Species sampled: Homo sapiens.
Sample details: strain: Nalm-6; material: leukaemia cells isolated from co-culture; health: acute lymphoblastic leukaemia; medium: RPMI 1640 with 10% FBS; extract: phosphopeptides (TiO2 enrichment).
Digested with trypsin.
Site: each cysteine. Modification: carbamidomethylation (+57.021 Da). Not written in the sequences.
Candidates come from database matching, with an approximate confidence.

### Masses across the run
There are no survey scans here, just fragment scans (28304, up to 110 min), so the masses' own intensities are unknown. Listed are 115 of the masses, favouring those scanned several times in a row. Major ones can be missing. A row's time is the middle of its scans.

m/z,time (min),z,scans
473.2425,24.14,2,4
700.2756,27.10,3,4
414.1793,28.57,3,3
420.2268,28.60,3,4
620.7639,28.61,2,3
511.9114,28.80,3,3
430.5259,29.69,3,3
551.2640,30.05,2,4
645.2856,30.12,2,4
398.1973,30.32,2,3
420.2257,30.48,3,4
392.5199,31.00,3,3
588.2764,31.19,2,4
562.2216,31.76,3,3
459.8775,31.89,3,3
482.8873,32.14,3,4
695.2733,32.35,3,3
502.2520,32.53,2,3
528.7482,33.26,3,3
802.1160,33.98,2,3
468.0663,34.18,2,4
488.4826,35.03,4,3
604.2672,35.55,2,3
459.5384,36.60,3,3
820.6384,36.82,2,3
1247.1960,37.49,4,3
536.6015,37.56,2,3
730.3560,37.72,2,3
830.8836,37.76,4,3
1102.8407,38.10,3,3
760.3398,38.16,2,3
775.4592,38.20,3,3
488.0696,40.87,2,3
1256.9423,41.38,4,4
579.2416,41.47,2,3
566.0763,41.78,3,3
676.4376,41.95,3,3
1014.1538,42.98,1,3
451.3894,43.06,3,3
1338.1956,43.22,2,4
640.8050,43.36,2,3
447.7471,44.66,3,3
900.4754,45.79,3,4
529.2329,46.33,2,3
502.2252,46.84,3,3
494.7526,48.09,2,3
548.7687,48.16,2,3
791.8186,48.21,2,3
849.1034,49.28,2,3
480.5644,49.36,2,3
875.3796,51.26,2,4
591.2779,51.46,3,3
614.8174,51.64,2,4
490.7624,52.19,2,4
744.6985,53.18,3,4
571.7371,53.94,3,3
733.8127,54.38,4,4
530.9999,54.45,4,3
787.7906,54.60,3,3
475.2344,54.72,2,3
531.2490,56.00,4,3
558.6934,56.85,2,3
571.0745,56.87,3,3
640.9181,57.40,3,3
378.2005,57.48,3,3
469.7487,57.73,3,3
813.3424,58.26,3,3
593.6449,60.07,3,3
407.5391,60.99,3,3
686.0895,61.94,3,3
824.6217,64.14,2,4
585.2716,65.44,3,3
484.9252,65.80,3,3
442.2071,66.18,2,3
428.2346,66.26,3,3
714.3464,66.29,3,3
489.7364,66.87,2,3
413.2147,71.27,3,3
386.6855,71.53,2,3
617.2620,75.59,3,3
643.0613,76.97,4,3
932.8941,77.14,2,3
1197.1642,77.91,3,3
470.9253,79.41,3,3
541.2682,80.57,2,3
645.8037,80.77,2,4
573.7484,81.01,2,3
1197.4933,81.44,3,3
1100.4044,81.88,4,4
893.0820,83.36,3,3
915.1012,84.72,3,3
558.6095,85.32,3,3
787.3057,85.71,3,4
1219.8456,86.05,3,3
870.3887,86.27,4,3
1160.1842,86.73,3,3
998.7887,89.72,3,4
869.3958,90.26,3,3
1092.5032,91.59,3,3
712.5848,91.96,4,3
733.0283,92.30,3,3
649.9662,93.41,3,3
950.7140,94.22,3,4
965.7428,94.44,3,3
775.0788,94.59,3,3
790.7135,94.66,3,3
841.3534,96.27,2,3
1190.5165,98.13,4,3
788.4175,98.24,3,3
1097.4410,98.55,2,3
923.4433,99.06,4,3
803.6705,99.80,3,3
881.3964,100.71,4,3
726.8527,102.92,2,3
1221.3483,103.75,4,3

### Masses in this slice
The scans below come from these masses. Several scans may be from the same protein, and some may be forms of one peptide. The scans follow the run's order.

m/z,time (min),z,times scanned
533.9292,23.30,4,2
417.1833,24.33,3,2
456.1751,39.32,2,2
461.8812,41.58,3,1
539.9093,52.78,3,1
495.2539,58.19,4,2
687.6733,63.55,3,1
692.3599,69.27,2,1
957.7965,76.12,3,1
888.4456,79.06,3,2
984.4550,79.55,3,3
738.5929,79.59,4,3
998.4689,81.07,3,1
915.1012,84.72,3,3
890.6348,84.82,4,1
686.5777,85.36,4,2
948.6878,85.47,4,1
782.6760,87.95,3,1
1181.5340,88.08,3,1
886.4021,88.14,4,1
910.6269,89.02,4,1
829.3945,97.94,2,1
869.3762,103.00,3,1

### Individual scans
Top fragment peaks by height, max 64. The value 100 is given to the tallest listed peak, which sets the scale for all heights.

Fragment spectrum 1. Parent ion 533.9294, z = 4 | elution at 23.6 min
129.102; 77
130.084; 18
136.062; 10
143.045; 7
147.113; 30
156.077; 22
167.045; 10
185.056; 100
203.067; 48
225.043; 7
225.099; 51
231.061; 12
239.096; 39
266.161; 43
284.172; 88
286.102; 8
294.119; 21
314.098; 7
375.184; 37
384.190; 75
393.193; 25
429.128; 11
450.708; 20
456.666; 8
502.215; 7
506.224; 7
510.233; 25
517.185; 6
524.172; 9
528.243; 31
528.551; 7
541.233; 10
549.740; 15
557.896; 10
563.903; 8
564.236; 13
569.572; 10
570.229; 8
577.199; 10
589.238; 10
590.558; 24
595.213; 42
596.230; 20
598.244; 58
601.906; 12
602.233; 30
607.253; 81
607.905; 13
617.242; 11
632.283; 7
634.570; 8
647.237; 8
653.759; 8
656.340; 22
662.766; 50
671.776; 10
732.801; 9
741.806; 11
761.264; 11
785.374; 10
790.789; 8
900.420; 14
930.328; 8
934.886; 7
Fragment matches:
* 147.113 = y1
* 284.172 = y2
* 528.243 = y4
* 656.340 = y5
* 785.374 = y6
* 393.193 = y6++
* 450.708 = y7++
* 231.061 = b2
* 129.102 = y1-H2O
* 130.084 = y1-NH3
* 266.161 = y2-H2O
* 510.233 = y4-H2O
* 384.190 = y6-H2O++
* 506.224 = y8-H2O++
* 549.740 = y9-H3PO4++
* 607.253 = y10-H3PO4++
* 647.237 = y10-H2O++
* 671.776 = y11-H3PO4++
* 790.789 = y13-H3PO4++
* 524.172 = b5-H3PO4
* 595.213 = b6-H3PO4
* 203.067 = a2
* 225.099 = internal-SH
* 502.215 = internal-EDEK
Sequences that fit:
1. DDSHS(ph)AEDS(ph)EDEKEDHK (75%)
2. DDS(ph)HSAEDS(ph)EDEKEDHK (25%)

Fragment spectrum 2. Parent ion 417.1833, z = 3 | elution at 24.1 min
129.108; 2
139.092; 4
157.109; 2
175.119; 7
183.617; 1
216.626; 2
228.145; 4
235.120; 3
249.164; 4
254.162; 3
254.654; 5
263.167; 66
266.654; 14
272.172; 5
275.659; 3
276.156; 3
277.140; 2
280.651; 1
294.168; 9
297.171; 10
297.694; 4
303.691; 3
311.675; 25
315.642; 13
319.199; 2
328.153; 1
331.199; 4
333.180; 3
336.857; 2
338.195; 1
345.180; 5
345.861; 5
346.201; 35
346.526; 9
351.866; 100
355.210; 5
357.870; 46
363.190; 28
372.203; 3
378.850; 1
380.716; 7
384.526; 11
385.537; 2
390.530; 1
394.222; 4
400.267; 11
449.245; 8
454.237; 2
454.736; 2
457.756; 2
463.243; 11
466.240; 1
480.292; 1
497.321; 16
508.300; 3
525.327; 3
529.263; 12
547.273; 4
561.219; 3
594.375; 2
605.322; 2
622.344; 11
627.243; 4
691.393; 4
Fragment matches:
* 175.119 = y1
* 272.172 = y2
* 525.327 = y4
* 263.167 = y4++
* 294.168 = b2
* 157.109 = y1-H2O
* 254.162 = y2-H2O
* 508.300 = y4-NH3
* 254.654 = y4-NH3++
* 346.201 = y6-H3PO4++
* 276.156 = b2-H2O
* 277.140 = b2-NH3
* 363.190 = b3-H3PO4
* 627.243 = b5-H3PO4
* 384.526 = parent-H3PO4+++
Sequences that fit:
1. RHS(ph)PS(ph)PRPR (99%)

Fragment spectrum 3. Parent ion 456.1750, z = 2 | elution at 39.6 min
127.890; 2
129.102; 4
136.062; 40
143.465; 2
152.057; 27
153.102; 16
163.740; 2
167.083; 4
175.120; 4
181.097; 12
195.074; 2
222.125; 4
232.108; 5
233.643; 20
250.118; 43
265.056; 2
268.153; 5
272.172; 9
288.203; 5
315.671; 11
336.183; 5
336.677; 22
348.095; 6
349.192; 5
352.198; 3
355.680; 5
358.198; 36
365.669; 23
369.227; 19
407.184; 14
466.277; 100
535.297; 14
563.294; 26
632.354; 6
Fragment matches:
* 175.120 = y1
* 272.172 = y2
* 369.227 = y3
* 466.277 = y4
* 233.643 = y4++
* 365.669 = y6++
* 352.198 = y3-NH3
* 535.297 = y5-H3PO4
* 268.153 = y5-H3PO4++
* 632.354 = y6-H3PO4
* 181.097 = b2-H3PO4
* 348.095 = b3-H3PO4
* 407.184 = parent-H3PO4++
Sequences that fit:
1. T(ph)PS(ph)PPPR (99%)

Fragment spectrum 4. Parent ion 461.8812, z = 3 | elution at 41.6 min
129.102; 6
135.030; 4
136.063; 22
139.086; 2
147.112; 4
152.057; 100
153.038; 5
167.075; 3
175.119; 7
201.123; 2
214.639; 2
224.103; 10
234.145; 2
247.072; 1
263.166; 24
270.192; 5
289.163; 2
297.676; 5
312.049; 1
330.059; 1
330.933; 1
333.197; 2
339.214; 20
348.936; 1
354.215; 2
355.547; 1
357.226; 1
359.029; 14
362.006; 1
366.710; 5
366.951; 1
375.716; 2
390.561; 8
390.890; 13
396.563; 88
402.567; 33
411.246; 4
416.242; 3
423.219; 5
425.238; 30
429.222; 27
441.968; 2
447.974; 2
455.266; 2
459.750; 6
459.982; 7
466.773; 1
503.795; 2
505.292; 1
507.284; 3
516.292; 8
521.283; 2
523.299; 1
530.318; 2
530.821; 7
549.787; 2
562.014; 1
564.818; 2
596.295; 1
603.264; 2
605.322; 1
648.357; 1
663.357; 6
Fragment matches:
* 175.119 = y1
* 214.639 = y3++
* 263.166 = y4++
* 270.192 = b2
* 411.246 = y3-NH3
* 333.197 = y6-H3PO4++
* 425.238 = y8-H3PO4++
* 339.214 = b3-H3PO4
* 523.299 = b5-H3PO4
* 603.264 = b5-H2O
* 297.676 = b6-H3PO4++
* 429.222 = parent-H3PO4+++
Sequences that fit:
1. RLS(ph)PSAS(ph)PPRR (95%)

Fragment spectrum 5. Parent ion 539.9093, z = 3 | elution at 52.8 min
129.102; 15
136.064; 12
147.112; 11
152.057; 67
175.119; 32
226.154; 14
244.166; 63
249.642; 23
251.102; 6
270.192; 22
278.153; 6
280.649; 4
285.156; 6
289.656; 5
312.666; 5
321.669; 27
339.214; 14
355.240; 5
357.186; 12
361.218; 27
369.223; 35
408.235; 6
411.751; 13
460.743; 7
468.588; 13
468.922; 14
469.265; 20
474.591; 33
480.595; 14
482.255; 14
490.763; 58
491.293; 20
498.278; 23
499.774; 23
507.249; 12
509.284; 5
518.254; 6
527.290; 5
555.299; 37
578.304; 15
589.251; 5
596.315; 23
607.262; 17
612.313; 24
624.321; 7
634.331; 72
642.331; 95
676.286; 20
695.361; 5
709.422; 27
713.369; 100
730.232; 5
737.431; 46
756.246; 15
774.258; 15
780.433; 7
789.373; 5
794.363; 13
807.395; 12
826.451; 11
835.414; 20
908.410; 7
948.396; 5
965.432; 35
Fragment matches:
* 175.119 = y1
* 361.218 = y3
* 498.278 = y4
* 249.642 = y4++
* 555.299 = y5
* 278.153 = y5++
* 642.331 = y6
* 321.669 = y6++
* 713.369 = y7
* 357.186 = y7++
* 826.451 = y8
* 270.192 = b2
* 624.321 = y6-H2O
* 312.666 = y6-H2O++
* 695.361 = y7-H2O
* 339.214 = b3-H3PO4
* 527.290 = b5-H3PO4
* 607.262 = b5-H2O
* 774.258 = b6-H2O
* 507.249 = parent-H3PO4+++
Sequences that fit:
1. RLS(ph)STS(ph)LASGHSVR (40%)
2. RLS(ph)S(ph)TSLASGHSVR (30%)
3. RLS(ph)ST(ph)SLASGHSVR (10%)
4. RLSS(ph)TS(ph)LASGHSVR (10%)

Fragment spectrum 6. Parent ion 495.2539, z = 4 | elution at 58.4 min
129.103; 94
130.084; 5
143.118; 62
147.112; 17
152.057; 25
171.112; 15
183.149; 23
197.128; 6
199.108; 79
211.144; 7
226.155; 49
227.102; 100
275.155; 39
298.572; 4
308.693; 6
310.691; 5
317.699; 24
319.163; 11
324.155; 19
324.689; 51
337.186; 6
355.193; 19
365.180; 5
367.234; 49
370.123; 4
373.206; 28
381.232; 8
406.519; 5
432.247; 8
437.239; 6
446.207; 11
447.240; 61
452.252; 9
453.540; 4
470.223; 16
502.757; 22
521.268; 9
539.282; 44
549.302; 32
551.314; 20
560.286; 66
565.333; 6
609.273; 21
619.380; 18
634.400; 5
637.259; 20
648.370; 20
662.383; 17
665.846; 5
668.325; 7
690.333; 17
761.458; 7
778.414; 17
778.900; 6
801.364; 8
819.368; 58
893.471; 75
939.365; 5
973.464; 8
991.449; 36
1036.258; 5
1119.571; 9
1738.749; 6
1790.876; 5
Fragment matches:
* 147.112 = y1
* 373.206 = y3
* 637.259 = y5
* 991.449 = y8
* 609.273 = y10++
* 406.519 = y10+++
* 197.128 = b2
* 551.314 = b5
* 648.370 = b6
* 324.689 = b6++
* 761.458 = b7
* 381.232 = b7++
* 129.103 = y1-H2O
* 355.193 = y3-H2O
* 539.282 = y5-H3PO4
* 668.325 = y6-H3PO4
* 893.471 = y8-H3PO4
* 447.240 = y8-H3PO4++
* 1119.571 = y10-H3PO4
* 560.286 = y10-H3PO4++
* 324.155 = internal-PEP
* 437.239 = internal-PEPI
* 452.252 = internal-PKPE
* 549.302 = internal-PKPEP
* 662.383 = internal-PKPEPI
Sequences that fit:
1. VPKPEPIPEPKEPS(ph)PEK (99%)

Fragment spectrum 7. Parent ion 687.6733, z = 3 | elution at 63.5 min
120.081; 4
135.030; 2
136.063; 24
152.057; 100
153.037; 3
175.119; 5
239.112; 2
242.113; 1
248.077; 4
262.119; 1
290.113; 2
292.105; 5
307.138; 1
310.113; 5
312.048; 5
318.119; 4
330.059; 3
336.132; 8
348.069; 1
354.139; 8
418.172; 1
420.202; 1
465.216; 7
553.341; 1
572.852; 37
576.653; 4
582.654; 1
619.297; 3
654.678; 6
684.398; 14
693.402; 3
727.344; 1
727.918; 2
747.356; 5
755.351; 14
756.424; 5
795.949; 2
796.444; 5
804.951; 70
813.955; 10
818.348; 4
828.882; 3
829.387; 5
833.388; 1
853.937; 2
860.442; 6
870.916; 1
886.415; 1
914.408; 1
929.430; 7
Fragment matches: none made
Sequences that fit: unknown

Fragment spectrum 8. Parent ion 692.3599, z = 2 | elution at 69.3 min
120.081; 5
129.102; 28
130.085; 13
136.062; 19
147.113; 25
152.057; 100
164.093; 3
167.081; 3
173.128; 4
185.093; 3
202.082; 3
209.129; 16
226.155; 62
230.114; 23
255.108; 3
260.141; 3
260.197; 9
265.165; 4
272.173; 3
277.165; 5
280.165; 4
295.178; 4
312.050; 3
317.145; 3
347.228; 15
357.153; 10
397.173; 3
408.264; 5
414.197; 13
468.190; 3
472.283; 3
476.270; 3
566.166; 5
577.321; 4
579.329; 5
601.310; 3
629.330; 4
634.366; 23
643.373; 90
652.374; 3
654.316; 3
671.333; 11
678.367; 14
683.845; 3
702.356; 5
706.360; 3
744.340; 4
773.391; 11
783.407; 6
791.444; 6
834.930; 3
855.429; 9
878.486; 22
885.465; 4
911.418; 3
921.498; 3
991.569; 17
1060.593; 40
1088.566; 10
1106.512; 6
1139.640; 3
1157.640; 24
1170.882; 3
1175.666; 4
Fragment matches:
* 147.113 = y1
* 260.197 = y2
* 347.228 = y3
* 476.270 = y4
* 577.321 = y5
* 678.367 = y6
* 791.444 = y7
* 878.486 = y8
* 991.569 = y9
* 226.155 = b2
* 706.360 = b6
* 129.102 = y1-H2O
* 130.085 = y1-NH3
* 1060.593 = y10-H3PO4
* 1157.640 = y11-H3PO4
* 579.329 = y11-H3PO4++
* 209.129 = b2-NH3
* 295.178 = b3-H3PO4
* 408.264 = b4-H3PO4
* 1106.512 = b10-H2O
* 1139.640 = b11-H3PO4
* 643.373 = parent-H3PO4++
* 683.845 = parent-NH3++
Sequences that fit:
1. KPS(ph)ISITTESLK (99%)

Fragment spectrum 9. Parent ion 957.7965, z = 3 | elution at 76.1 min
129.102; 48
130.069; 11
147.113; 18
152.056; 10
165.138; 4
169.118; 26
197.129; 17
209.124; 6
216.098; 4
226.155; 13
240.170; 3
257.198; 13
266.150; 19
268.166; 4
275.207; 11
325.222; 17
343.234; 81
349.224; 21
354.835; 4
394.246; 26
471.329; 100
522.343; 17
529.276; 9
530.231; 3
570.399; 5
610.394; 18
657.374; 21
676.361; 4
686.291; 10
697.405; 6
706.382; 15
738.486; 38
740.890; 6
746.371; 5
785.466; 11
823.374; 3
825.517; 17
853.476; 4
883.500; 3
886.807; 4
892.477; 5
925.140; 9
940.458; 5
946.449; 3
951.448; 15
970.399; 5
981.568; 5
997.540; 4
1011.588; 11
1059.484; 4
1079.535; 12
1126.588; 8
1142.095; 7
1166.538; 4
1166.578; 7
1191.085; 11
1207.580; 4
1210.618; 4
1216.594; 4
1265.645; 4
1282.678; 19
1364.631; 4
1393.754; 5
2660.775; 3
Fragment matches:
* 147.113 = y1
* 275.207 = y2
* 471.329 = y4
* 570.399 = y5
* 738.486 = y7
* 825.517 = y8
* 1011.588 = y9
* 226.155 = b2
* 394.246 = b4
* 1079.535 = b10
* 129.102 = y1-H2O
* 257.198 = y2-H2O
* 657.374 = b7-H3PO4
* 1364.631 = b13-NH3
* 925.140 = parent-H3PO4+++
* 266.150 = internal-PPA
* 268.166 = internal-PAV
* 325.222 = internal-PVK
* 686.291 = internal-PPS(ph)PVQ
Sequences that fit:
1. KPPAPPS(ph)PVQSQSPS(ph)TNWSPAVPVKK (55%)
2. KPPAPPS(ph)PVQSQSPST(ph)NWSPAVPVKK (35%)
3. KPPAPPS(ph)PVQSQS(ph)PSTNWSPAVPVKK (5%)

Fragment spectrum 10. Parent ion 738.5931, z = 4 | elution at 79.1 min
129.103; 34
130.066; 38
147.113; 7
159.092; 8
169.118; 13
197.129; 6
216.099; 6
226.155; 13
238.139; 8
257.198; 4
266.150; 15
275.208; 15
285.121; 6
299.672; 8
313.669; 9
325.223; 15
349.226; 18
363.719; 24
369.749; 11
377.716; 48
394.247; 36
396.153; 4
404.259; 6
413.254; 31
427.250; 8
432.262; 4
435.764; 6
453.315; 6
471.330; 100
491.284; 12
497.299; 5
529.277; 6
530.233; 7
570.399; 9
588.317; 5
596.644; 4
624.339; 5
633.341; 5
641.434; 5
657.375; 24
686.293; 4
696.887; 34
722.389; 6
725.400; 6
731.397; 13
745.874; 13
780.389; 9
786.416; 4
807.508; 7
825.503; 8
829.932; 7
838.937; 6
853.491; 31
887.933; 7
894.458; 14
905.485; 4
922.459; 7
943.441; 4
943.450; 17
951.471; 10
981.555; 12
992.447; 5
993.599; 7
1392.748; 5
Fragment matches:
* 147.113 = y1
* 275.208 = y2
* 471.330 = y4
* 570.399 = y5
* 641.434 = y6
* 369.749 = y7++
* 905.485 = y8
* 745.874 = y13++
* 226.155 = b2
* 394.247 = b4
* 951.471 = b9
* 129.103 = y1-H2O
* 257.198 = y2-H2O
* 807.508 = y8-H3PO4
* 404.259 = y8-H3PO4++
* 497.299 = y9-H3PO4++
* 696.887 = y13-H3PO4++
* 780.389 = y14-H3PO4++
* 887.933 = y16-H3PO4++
* 657.375 = b7-H3PO4
* 377.716 = b8-H3PO4++
* 853.491 = b9-H3PO4
* 427.250 = b9-H3PO4++
* 981.555 = b10-H3PO4
* 491.284 = b10-H3PO4++
* 197.129 = internal-PV
* 216.099 = internal-QS
* 266.150 = internal-PPA
* 325.223 = internal-PVK
* 686.293 = internal-PPS(ph)PVQ
* 159.092 = imm W
Sequences that fit:
1. KPPAPPS(ph)PVQSQS(ph)PSTNWS(ph)PAVPVKK (98%)

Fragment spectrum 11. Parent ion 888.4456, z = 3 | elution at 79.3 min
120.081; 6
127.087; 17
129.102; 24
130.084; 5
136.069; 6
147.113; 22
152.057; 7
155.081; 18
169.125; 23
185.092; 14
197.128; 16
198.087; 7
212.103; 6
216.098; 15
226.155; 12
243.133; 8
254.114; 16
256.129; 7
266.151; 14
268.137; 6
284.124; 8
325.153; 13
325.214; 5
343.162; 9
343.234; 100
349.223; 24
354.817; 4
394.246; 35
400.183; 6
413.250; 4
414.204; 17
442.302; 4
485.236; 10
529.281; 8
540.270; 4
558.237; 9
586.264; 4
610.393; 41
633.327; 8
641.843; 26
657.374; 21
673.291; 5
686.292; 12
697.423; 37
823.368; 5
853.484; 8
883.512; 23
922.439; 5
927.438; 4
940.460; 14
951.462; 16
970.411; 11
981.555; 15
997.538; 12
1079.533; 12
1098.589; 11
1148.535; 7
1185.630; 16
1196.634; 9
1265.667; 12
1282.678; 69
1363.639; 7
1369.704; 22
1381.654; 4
Relative to scan 10, this peptide measures about 288.03 Da lighter. The peaks in common include scan 10's b2, b4, b9 and y1.
Fragment matches:
* 147.113 = y1
* 343.234 = y3
* 442.302 = y4
* 610.393 = y6
* 697.423 = y7
* 883.512 = y8
* 997.538 = y9
* 1098.589 = y10
* 1185.630 = y11
* 1282.678 = y12
* 641.843 = y12++
* 1369.704 = y13
* 226.155 = b2
* 394.246 = b4
* 951.462 = b9
* 1079.533 = b10
* 540.270 = b10++
* 1381.654 = b13
* 129.102 = y1-H2O
* 130.084 = y1-NH3
* 1265.667 = y12-NH3
* 633.327 = y12-NH3++
* 657.374 = b7-H3PO4
* 853.484 = b9-H3PO4
* 981.555 = b10-H3PO4
* 1148.535 = b11-H2O
* 1196.634 = b12-H3PO4
* 1363.639 = b13-H2O
* 185.092 = internal-SP
* 197.128 = internal-PV
* 198.087 = internal-QS-H2O
* 216.098 = internal-QS
* 256.129 = internal-SPA
* 266.151 = internal-PPA
* 400.183 = internal-SQSP
* 586.264 = internal-PSTNW
* 673.291 = internal-PSTNWS
* 686.292 = internal-PPS(ph)PVQ
Sequences that fit:
1. KPPAPPS(ph)PVQSQSPSTNWSPAVPVK (99%)

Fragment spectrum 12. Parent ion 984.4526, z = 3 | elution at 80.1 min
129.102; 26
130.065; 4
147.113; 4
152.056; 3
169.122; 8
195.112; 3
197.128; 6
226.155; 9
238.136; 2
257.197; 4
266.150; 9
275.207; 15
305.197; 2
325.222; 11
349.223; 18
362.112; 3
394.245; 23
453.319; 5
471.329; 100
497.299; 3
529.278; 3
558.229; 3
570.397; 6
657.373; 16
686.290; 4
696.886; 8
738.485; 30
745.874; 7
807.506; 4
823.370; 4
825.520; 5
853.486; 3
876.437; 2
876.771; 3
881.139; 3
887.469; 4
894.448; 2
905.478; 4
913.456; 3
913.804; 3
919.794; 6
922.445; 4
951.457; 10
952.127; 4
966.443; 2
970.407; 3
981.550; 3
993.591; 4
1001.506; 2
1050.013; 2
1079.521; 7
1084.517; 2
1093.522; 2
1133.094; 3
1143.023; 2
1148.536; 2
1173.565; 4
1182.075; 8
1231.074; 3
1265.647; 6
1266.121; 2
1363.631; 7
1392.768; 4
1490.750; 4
Same neutral mass as scan 10, at another charge. Shared peaks include scan 10's b2, b4, y1, y2, y4, y5, y8 and y13++.
Fragment matches:
* 147.113 = y1
* 275.207 = y2
* 471.329 = y4
* 570.397 = y5
* 738.485 = y7
* 905.478 = y8
* 1490.750 = y13
* 745.874 = y13++
* 226.155 = b2
* 394.245 = b4
* 1079.521 = b10
* 129.102 = y1-H2O
* 257.197 = y2-H2O
* 453.319 = y4-H2O
* 807.506 = y8-H3PO4
* 887.469 = y8-H2O
* 993.591 = y9-H3PO4
* 497.299 = y9-H3PO4++
* 1392.768 = y13-H3PO4
* 696.886 = y13-H3PO4++
* 1050.013 = y19-H3PO4++
* 305.197 = b3-H2O
* 657.373 = b7-H3PO4
* 853.486 = b9-H3PO4
* 981.550 = b10-H3PO4
* 195.112 = internal-PP
* 197.128 = internal-PV
* 266.150 = internal-PPA
* 325.222 = internal-PVK
* 362.112 = internal-PPS(ph)
* 558.229 = internal-PPS(ph)PV
* 686.290 = internal-PPS(ph)PVQ
Sequences that fit:
1. KPPAPPS(ph)PVQSQS(ph)PSTNWS(ph)PAVPVKK (75%)
2. KPPAPPS(ph)PVQS(ph)QSPSTNWS(ph)PAVPVKK (20%)

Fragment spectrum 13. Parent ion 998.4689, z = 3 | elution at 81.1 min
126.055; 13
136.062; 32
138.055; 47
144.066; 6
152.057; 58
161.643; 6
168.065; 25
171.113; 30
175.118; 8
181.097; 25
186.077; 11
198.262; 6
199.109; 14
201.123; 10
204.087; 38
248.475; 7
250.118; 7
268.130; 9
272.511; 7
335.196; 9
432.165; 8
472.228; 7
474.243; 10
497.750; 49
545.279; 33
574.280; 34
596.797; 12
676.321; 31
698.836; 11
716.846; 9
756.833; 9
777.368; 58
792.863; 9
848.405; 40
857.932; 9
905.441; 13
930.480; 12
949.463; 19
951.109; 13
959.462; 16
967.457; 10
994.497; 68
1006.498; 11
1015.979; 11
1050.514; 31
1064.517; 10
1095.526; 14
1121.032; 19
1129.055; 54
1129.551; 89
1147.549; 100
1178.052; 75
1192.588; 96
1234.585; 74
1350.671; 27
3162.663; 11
Fragment matches:
* 335.196 = y3
* 994.497 = y9
* 497.750 = y9++
* 1095.526 = y10
* 1192.588 = y11
* 596.797 = y11++
* 1350.671 = y13
* 201.123 = b2
* 967.457 = b9
* 1064.517 = b10
* 949.463 = b9-H2O
* 1234.585 = b12-H3PO4
* 716.846 = b14-H3PO4++
* 756.833 = b14-H2O++
Sequences that fit:
1. LSVGS(ph)VTSRPST(ph)PTLGTPTPQTM(ox)SVSTK (25%)
2. LSVGS(ph)VTS(ph)RPSTPTLGTPTPQTM(ox)SVSTK (15%)
3. LSVGS(ph)VTSRPS(ph)TPTLGTPTPQTM(ox)SVSTK (10%)
4. LSVGS(ph)VT(ph)SRPSTPTLGTPTPQTM(ox)SVSTK (10%)
5. anything else (40%)

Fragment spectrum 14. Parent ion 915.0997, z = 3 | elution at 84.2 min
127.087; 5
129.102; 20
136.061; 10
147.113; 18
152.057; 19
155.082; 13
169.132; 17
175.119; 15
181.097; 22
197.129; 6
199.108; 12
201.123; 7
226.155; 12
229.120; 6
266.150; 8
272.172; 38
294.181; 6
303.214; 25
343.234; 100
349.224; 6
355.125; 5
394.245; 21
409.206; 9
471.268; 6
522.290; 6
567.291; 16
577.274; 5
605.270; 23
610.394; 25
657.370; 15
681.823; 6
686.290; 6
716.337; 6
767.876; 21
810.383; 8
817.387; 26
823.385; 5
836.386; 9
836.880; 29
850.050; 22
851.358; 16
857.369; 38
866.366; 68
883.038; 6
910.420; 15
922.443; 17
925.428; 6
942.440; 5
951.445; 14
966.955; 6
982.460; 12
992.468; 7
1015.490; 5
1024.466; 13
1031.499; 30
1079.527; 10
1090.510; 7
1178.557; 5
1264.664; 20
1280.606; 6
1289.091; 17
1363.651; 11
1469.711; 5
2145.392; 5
Relative to scan 11, this peptide measures about 79.96 Da heavier. The peaks in common include that scan's b2, b4, b10, y1, y3 and y6. Shifted by that mass, divided by the ion's charge: scan 11's y10 to 1178.557, y12++ to 681.823.
Fragment matches:
* 147.113 = y1
* 343.234 = y3
* 610.394 = y6
* 1178.557 = y10
* 681.823 = y12++
* 226.155 = b2
* 394.245 = b4
* 1079.527 = b10
* 129.102 = y1-H2O
* 1264.664 = y12-H3PO4
* 716.337 = y13-H2O++
* 657.370 = b7-H3PO4
* 1363.651 = b13-H2O
* 266.150 = internal-PPA
* 686.290 = internal-PPS(ph)PVQ
Sequences that fit:
1. KPPAPPS(ph)PVQSQSPSTNWS(ph)PAVPVK (65%)
2. KPPAPPSPVQSQS(ph)PSTNWS(ph)PAVPVK (10%)
3. KPPAPPS(ph)PVQSQSPST(ph)NWSPAVPVK (10%)
4. anything else (15%)

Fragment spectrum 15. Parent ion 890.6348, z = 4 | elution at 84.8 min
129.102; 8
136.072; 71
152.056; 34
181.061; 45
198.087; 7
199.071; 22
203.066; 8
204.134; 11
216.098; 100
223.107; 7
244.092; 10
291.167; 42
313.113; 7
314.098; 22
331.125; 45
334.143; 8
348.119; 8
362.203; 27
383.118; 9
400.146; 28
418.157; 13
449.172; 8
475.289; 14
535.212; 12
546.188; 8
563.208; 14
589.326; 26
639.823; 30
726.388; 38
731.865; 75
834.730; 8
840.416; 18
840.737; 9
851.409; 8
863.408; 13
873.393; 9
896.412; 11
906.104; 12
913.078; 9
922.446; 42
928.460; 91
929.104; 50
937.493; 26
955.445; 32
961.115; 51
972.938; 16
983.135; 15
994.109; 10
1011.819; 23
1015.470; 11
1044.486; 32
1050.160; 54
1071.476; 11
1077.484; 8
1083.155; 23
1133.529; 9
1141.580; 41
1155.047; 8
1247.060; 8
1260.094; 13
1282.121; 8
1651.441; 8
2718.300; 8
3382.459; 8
Fragment matches:
* 204.134 = y2
* 291.167 = y3
* 362.203 = y4
* 475.289 = y5
* 589.326 = y6
* 726.388 = y7
* 1141.580 = y11
* 639.823 = y12++
* 731.865 = y14++
* 972.938 = y18++
* 216.098 = b2
* 331.125 = b3
* 418.157 = b4
* 129.102 = y1-H2O
* 198.087 = b2-H2O
* 199.071 = b2-NH3
* 313.113 = b3-H2O
* 314.098 = b3-NH3
* 400.146 = b4-H2O
* 563.208 = b5-H2O
* 851.409 = b16-H3PO4++
* 203.066 = internal-DS
* 244.092 = internal-QD
Sequences that fit:
1. SQDSYPVS(ph)PRPFSSPSMS(ph)PSHGMNIHNLASGK (30%)
2. SQDSYPVSPRPFSS(ph)PSMS(ph)PSHGMNIHNLASGK (25%)
3. SQDSYPVS(ph)PRPFSSPS(ph)MSPSHGMNIHNLASGK (5%)
4. SQDSYPVSPRPFS(ph)SPSMS(ph)PSHGMNIHNLASGK (5%)
5. anything else (35%)

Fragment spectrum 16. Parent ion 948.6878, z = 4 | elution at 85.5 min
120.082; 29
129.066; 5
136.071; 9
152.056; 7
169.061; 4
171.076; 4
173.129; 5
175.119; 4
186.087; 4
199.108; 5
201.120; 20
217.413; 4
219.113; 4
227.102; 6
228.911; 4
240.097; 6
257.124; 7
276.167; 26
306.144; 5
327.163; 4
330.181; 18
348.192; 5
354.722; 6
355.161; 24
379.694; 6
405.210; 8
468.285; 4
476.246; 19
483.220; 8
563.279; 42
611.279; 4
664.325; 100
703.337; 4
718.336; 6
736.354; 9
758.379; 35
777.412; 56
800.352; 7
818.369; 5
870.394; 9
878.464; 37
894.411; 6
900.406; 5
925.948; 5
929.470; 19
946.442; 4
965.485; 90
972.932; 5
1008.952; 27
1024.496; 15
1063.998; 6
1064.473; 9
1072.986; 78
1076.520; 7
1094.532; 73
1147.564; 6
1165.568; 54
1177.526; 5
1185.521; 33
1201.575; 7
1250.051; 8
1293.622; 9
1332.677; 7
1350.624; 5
Fragment matches:
* 175.119 = y1
* 276.167 = y2
* 405.210 = y3
* 476.246 = y4
* 563.279 = y5
* 664.325 = y6
* 777.412 = y7
* 878.464 = y8
* 965.485 = y9
* 1094.532 = y10
* 1165.568 = y11
* 1293.622 = y12
* 348.192 = b3
* 736.354 = b7
* 1332.677 = b12
* 1008.952 = b18++
* 1072.986 = b19++
* 1250.051 = b22++
* 1076.520 = y10-H2O
* 1147.564 = y11-H2O
* 972.932 = y18-NH3++
* 330.181 = b3-H2O
* 718.336 = b7-H2O
* 1064.473 = b19-NH3++
* 1177.526 = b21-NH3++
* 173.129 = a2
* 199.108 = internal-TP
* 219.113 = internal-FA
* 227.102 = internal-EP
* 257.124 = internal-QQ
* 306.144 = internal-SFA
* 355.161 = internal-QPE
* 468.285 = internal-PLEK
* 483.220 = internal-QPEQ
* 120.082 = imm F
Sequences that fit:
1. LSFASETPLEKEPHS(ph)PADQPEQQAESTLTSAETR (95%)

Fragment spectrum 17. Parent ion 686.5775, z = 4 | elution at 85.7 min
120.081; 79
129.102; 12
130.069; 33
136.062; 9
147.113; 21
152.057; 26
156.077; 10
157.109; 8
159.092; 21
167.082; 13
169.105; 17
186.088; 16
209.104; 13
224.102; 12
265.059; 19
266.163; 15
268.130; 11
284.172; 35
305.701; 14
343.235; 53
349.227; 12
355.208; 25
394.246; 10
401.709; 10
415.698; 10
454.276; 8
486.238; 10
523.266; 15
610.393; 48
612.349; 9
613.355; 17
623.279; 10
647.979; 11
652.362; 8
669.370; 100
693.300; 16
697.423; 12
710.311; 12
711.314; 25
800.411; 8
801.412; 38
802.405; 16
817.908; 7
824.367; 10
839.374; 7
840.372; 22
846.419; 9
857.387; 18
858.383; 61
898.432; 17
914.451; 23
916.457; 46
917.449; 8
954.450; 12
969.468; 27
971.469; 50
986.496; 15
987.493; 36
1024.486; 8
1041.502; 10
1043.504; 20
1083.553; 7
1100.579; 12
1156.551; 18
Fragment matches:
* 147.113 = y1
* 343.235 = y3
* 610.393 = y6
* 305.701 = y6++
* 697.423 = y7
* 394.246 = b4
* 129.102 = y1-H2O
* 159.092 = imm W
Sequences that fit:
1. KPPAPPS(ph)PVQSQS(ph)PSTNWSPAVPVK (30%)
2. KPPAPPS(ph)PVQS(ph)QSPSTNWSPAVPVK (10%)
3. KPPAPPS(ph)PVQSQSPS(ph)TNWSPAVPVK (5%)
4. anything else (55%)

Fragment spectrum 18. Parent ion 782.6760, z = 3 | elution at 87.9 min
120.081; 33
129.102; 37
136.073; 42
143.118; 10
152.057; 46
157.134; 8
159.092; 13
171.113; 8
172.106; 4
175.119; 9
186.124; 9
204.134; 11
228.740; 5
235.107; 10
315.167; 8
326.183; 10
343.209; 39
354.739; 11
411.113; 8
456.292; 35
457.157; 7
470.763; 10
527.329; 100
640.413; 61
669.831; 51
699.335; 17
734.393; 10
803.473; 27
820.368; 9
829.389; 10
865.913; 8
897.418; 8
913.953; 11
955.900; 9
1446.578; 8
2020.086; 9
Fragment matches:
* 175.119 = y1
* 343.209 = y3
* 172.106 = y3++
* 456.292 = y4
* 527.329 = y5
* 640.413 = y6
* 803.473 = y7
* 326.183 = y3-NH3
* 159.092 = imm W
Sequences that fit:
1. WKSEEEVES(ph)DDEYLALPAR (45%)
2. WKS(ph)EEEVESDDEYLALPAR (40%)

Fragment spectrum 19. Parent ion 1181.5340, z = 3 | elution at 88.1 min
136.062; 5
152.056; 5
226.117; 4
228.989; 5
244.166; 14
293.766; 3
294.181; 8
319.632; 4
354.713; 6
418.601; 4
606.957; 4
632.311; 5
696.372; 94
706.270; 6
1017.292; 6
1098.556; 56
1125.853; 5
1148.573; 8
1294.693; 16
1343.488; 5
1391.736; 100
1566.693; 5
Fragment matches:
* 244.166 = y2
* 632.311 = y5
* 1098.556 = y9
* 1294.693 = y11
* 1391.736 = y12
* 696.372 = y12++
* 226.117 = internal-PQ
* 294.181 = internal-PPV
Sequences that fit:
1. DSSTS(ph)YTETKDPSSGQEVATPPVPQLQVCEPK (10%)
2. DSSTSYTETKDPS(ph)SGQEVATPPVPQLQVCEPK (10%)
3. DSS(ph)TSYTETKDPSSGQEVATPPVPQLQVCEPK (5%)
4. DSSTSYTETKDPSS(ph)GQEVATPPVPQLQVCEPK (5%)
5. anything else (70%)

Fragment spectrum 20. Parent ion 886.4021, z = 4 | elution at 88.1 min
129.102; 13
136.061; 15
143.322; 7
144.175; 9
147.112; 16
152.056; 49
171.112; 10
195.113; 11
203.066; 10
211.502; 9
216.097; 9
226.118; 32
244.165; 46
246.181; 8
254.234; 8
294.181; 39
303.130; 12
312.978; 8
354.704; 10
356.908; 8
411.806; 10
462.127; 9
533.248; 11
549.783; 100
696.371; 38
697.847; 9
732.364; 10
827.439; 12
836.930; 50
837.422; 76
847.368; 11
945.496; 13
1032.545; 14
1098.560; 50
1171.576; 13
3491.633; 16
Fragment matches:
* 147.112 = y1
* 244.165 = y2
* 1098.560 = y9
* 549.783 = y9++
* 696.371 = y12++
* 203.066 = b2
* 129.102 = y1-H2O
* 294.181 = internal-PPV
Sequences that fit:
1. DSSTSY(ph)TETKDPSSGQEVATPPVPQLQVCEPK (20%)
2. DSS(ph)TSYTETKDPSSGQEVATPPVPQLQVCEPK (10%)
3. DSSTS(ph)YTETKDPSSGQEVATPPVPQLQVCEPK (5%)
4. DSSTSYTETKDPSSGQEVAT(ph)PPVPQLQVCEPK (5%)
5. anything else (60%)

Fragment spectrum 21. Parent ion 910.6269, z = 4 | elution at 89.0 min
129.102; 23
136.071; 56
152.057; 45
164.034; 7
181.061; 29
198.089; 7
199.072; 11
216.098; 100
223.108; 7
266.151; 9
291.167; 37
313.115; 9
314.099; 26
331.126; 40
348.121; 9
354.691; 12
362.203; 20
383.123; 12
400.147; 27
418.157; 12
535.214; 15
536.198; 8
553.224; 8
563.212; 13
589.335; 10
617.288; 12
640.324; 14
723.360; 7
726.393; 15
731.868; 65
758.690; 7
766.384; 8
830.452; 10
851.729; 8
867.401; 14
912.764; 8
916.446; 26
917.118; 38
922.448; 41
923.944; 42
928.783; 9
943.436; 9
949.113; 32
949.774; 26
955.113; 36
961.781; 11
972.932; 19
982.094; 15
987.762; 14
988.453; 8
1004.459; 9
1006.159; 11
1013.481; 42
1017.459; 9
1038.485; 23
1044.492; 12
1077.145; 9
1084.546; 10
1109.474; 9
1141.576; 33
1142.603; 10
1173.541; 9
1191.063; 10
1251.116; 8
Fragment matches:
* 291.167 = y3
* 362.203 = y4
* 589.335 = y6
* 726.393 = y7
* 1084.546 = y10
* 1141.576 = y11
* 731.868 = y14++
* 972.932 = y18++
* 216.098 = b2
* 331.126 = b3
* 418.157 = b4
* 129.102 = y1-H2O
* 354.691 = y7-H2O++
* 723.360 = y14-NH3++
* 766.384 = y15-H3PO4++
* 923.944 = y18-H3PO4++
* 198.089 = b2-H2O
* 199.072 = b2-NH3
* 313.115 = b3-H2O
* 314.099 = b3-NH3
* 400.147 = b4-H2O
* 563.212 = b5-H2O
Sequences that fit:
1. SQDSYPVS(ph)PRPFSS(ph)PSMS(ph)PSHGMNIHNLASGK (65%)
2. SQDSYPVS(ph)PRPFS(ph)SPSMS(ph)PSHGMNIHNLASGK (10%)
3. SQDSYPVSPRPFS(ph)S(ph)PSMS(ph)PSHGMNIHNLASGK (5%)
4. SQDSYPVS(ph)PRPFSS(ph)PS(ph)MSPSHGMNIHNLASGK (5%)
5. anything else (15%)

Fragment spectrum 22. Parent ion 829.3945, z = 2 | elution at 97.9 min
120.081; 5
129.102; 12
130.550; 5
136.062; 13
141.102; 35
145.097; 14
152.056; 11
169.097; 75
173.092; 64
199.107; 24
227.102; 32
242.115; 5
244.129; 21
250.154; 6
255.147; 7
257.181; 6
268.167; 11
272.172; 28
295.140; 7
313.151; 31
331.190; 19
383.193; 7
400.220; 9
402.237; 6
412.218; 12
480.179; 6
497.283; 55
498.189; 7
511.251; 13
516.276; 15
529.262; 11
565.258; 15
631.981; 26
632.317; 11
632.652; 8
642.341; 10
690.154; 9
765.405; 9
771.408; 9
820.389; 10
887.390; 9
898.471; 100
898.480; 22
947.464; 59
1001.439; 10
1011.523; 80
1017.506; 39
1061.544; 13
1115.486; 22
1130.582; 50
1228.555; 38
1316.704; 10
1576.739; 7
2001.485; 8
Fragment matches:
* 498.189 = y4
* 887.390 = y7
* 1001.439 = y8
* 1115.486 = y9
* 1228.555 = y10
* 173.092 = b2
* 244.129 = b3
* 771.408 = b8
* 129.102 = y1-H2O
* 400.220 = y4-H3PO4
* 480.179 = y4-H2O
* 529.262 = y5-H3PO4
* 642.341 = y6-H3PO4
* 1017.506 = y9-H3PO4
* 1130.582 = y10-H3PO4
* 1316.704 = y12-H3PO4
* 313.151 = b4-H2O
* 412.218 = b5-H2O
* 145.097 = a2
* 820.389 = parent-H2O++
* 120.081 = imm F
Sequences that fit:
1. TAASVLNNFIES(ph)PSK (55%)
2. TAASVLNNFIESPS(ph)K (40%)

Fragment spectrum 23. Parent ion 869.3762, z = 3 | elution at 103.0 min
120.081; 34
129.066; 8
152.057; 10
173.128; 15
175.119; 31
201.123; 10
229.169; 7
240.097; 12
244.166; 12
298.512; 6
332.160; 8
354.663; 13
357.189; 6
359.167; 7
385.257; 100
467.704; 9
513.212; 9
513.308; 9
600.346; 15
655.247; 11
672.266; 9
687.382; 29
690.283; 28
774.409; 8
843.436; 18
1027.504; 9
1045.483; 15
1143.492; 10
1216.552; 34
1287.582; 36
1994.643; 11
Fragment matches:
* 175.119 = y1
* 385.257 = y3
* 513.308 = y4
* 600.346 = y5
* 687.382 = y6
* 774.409 = y7
* 690.283 = b6
* 843.436 = y8-H3PO4
* 1045.483 = y10-H3PO4
* 1216.552 = y12-H3PO4
* 1287.582 = y13-H3PO4
* 240.097 = b2-H2O
* 129.066 = internal-AG
* 173.128 = internal-SL-CO
* 201.123 = internal-SL
* 332.160 = internal-PFS
* 120.081 = imm F
Sequences that fit:
1. EQFGNNPFSSLAGNSDS(ph)SSSQPLR (80%)
2. anything else (20%)

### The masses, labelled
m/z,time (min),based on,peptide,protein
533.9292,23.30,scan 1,DDSHS(ph)AEDS(ph)EDEKEDHK (site uncertain),NUCKS1
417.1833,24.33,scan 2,RHS(ph)PS(ph)PRPR,SRRM1
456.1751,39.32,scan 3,T(ph)PS(ph)PPPR,SRRM1
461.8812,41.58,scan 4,RLS(ph)PSAS(ph)PPRR,SRRM1
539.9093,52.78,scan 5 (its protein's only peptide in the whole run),RLS(ph)STS(ph)LASGHSVR (site uncertain),PRKD2 (rests on one peptide)
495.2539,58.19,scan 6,VPKPEPIPEPKEPS(ph)PEK,SRRM1
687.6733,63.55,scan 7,no label,-
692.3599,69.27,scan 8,KPS(ph)ISITTESLK,ACIN1
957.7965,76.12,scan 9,KPPAPPS(ph)PVQSQSPS(ph)TNWSPAVPVKK (site uncertain),SRRM1
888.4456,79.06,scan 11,KPPAPPS(ph)PVQSQSPSTNWSPAVPVK,SRRM1
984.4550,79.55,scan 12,KPPAPPS(ph)PVQSQS(ph)PSTNWS(ph)PAVPVKK (site uncertain),SRRM1
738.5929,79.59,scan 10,KPPAPPS(ph)PVQSQS(ph)PSTNWS(ph)PAVPVKK,SRRM1
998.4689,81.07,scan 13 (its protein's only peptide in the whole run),LSVGS(ph)VTSRPST(ph)PTLGTPTPQTM(ox)SVSTK (only a guess),"TAF9, if the peptide is right (rests on one peptide)"
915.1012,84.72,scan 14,KPPAPPS(ph)PVQSQSPSTNWS(ph)PAVPVK (site uncertain),SRRM1
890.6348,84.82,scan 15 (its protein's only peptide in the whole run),SQDSYPVS(ph)PRPFSSPSMS(ph)PSHGMNIHNLASGK (only a guess),"RANBP9, if the peptide is right (rests on one peptide)"
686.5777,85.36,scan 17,KPPAPPS(ph)PVQSQS(ph)PSTNWSPAVPVK (only a guess),"SRRM1, if the peptide is right"
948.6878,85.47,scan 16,LSFASETPLEKEPHS(ph)PADQPEQQAESTLTSAETR,ZNF106
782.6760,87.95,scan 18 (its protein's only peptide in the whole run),WKSEEEVES(ph)DDEYLALPAR (site uncertain),CEP68 (rests on one peptide)
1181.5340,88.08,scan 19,DSSTS(ph)YTETKDPSSGQEVATPPVPQLQVCEPK (only a guess),"ACIN1, if the peptide is right"
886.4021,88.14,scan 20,DSSTSY(ph)TETKDPSSGQEVATPPVPQLQVCEPK (only a guess),"ACIN1, if the peptide is right"
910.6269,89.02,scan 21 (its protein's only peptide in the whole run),SQDSYPVS(ph)PRPFSS(ph)PSMS(ph)PSHGMNIHNLASGK (site uncertain),RANBP9 (rests on one peptide)
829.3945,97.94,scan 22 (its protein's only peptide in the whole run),TAASVLNNFIES(ph)PSK (site uncertain),TET2 (rests on one peptide)
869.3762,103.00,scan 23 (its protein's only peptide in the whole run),EQFGNNPFSSLAGNSDS(ph)SSSQPLR (uncertain),"UBQLN4, if the peptide is right (rests on one peptide)"

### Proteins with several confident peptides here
- Scans 2, 3, 4, 6, 9, 10, 11, 12 and 14: 6 peptides of Serine/arginine repetitive matrix protein 1 (SRRM1, Q8IYB3). These scans cover residues 247-263, 387-397, 581-587, 681-689 and 763-788 of its 904 residues. Scan 17 may belong here too.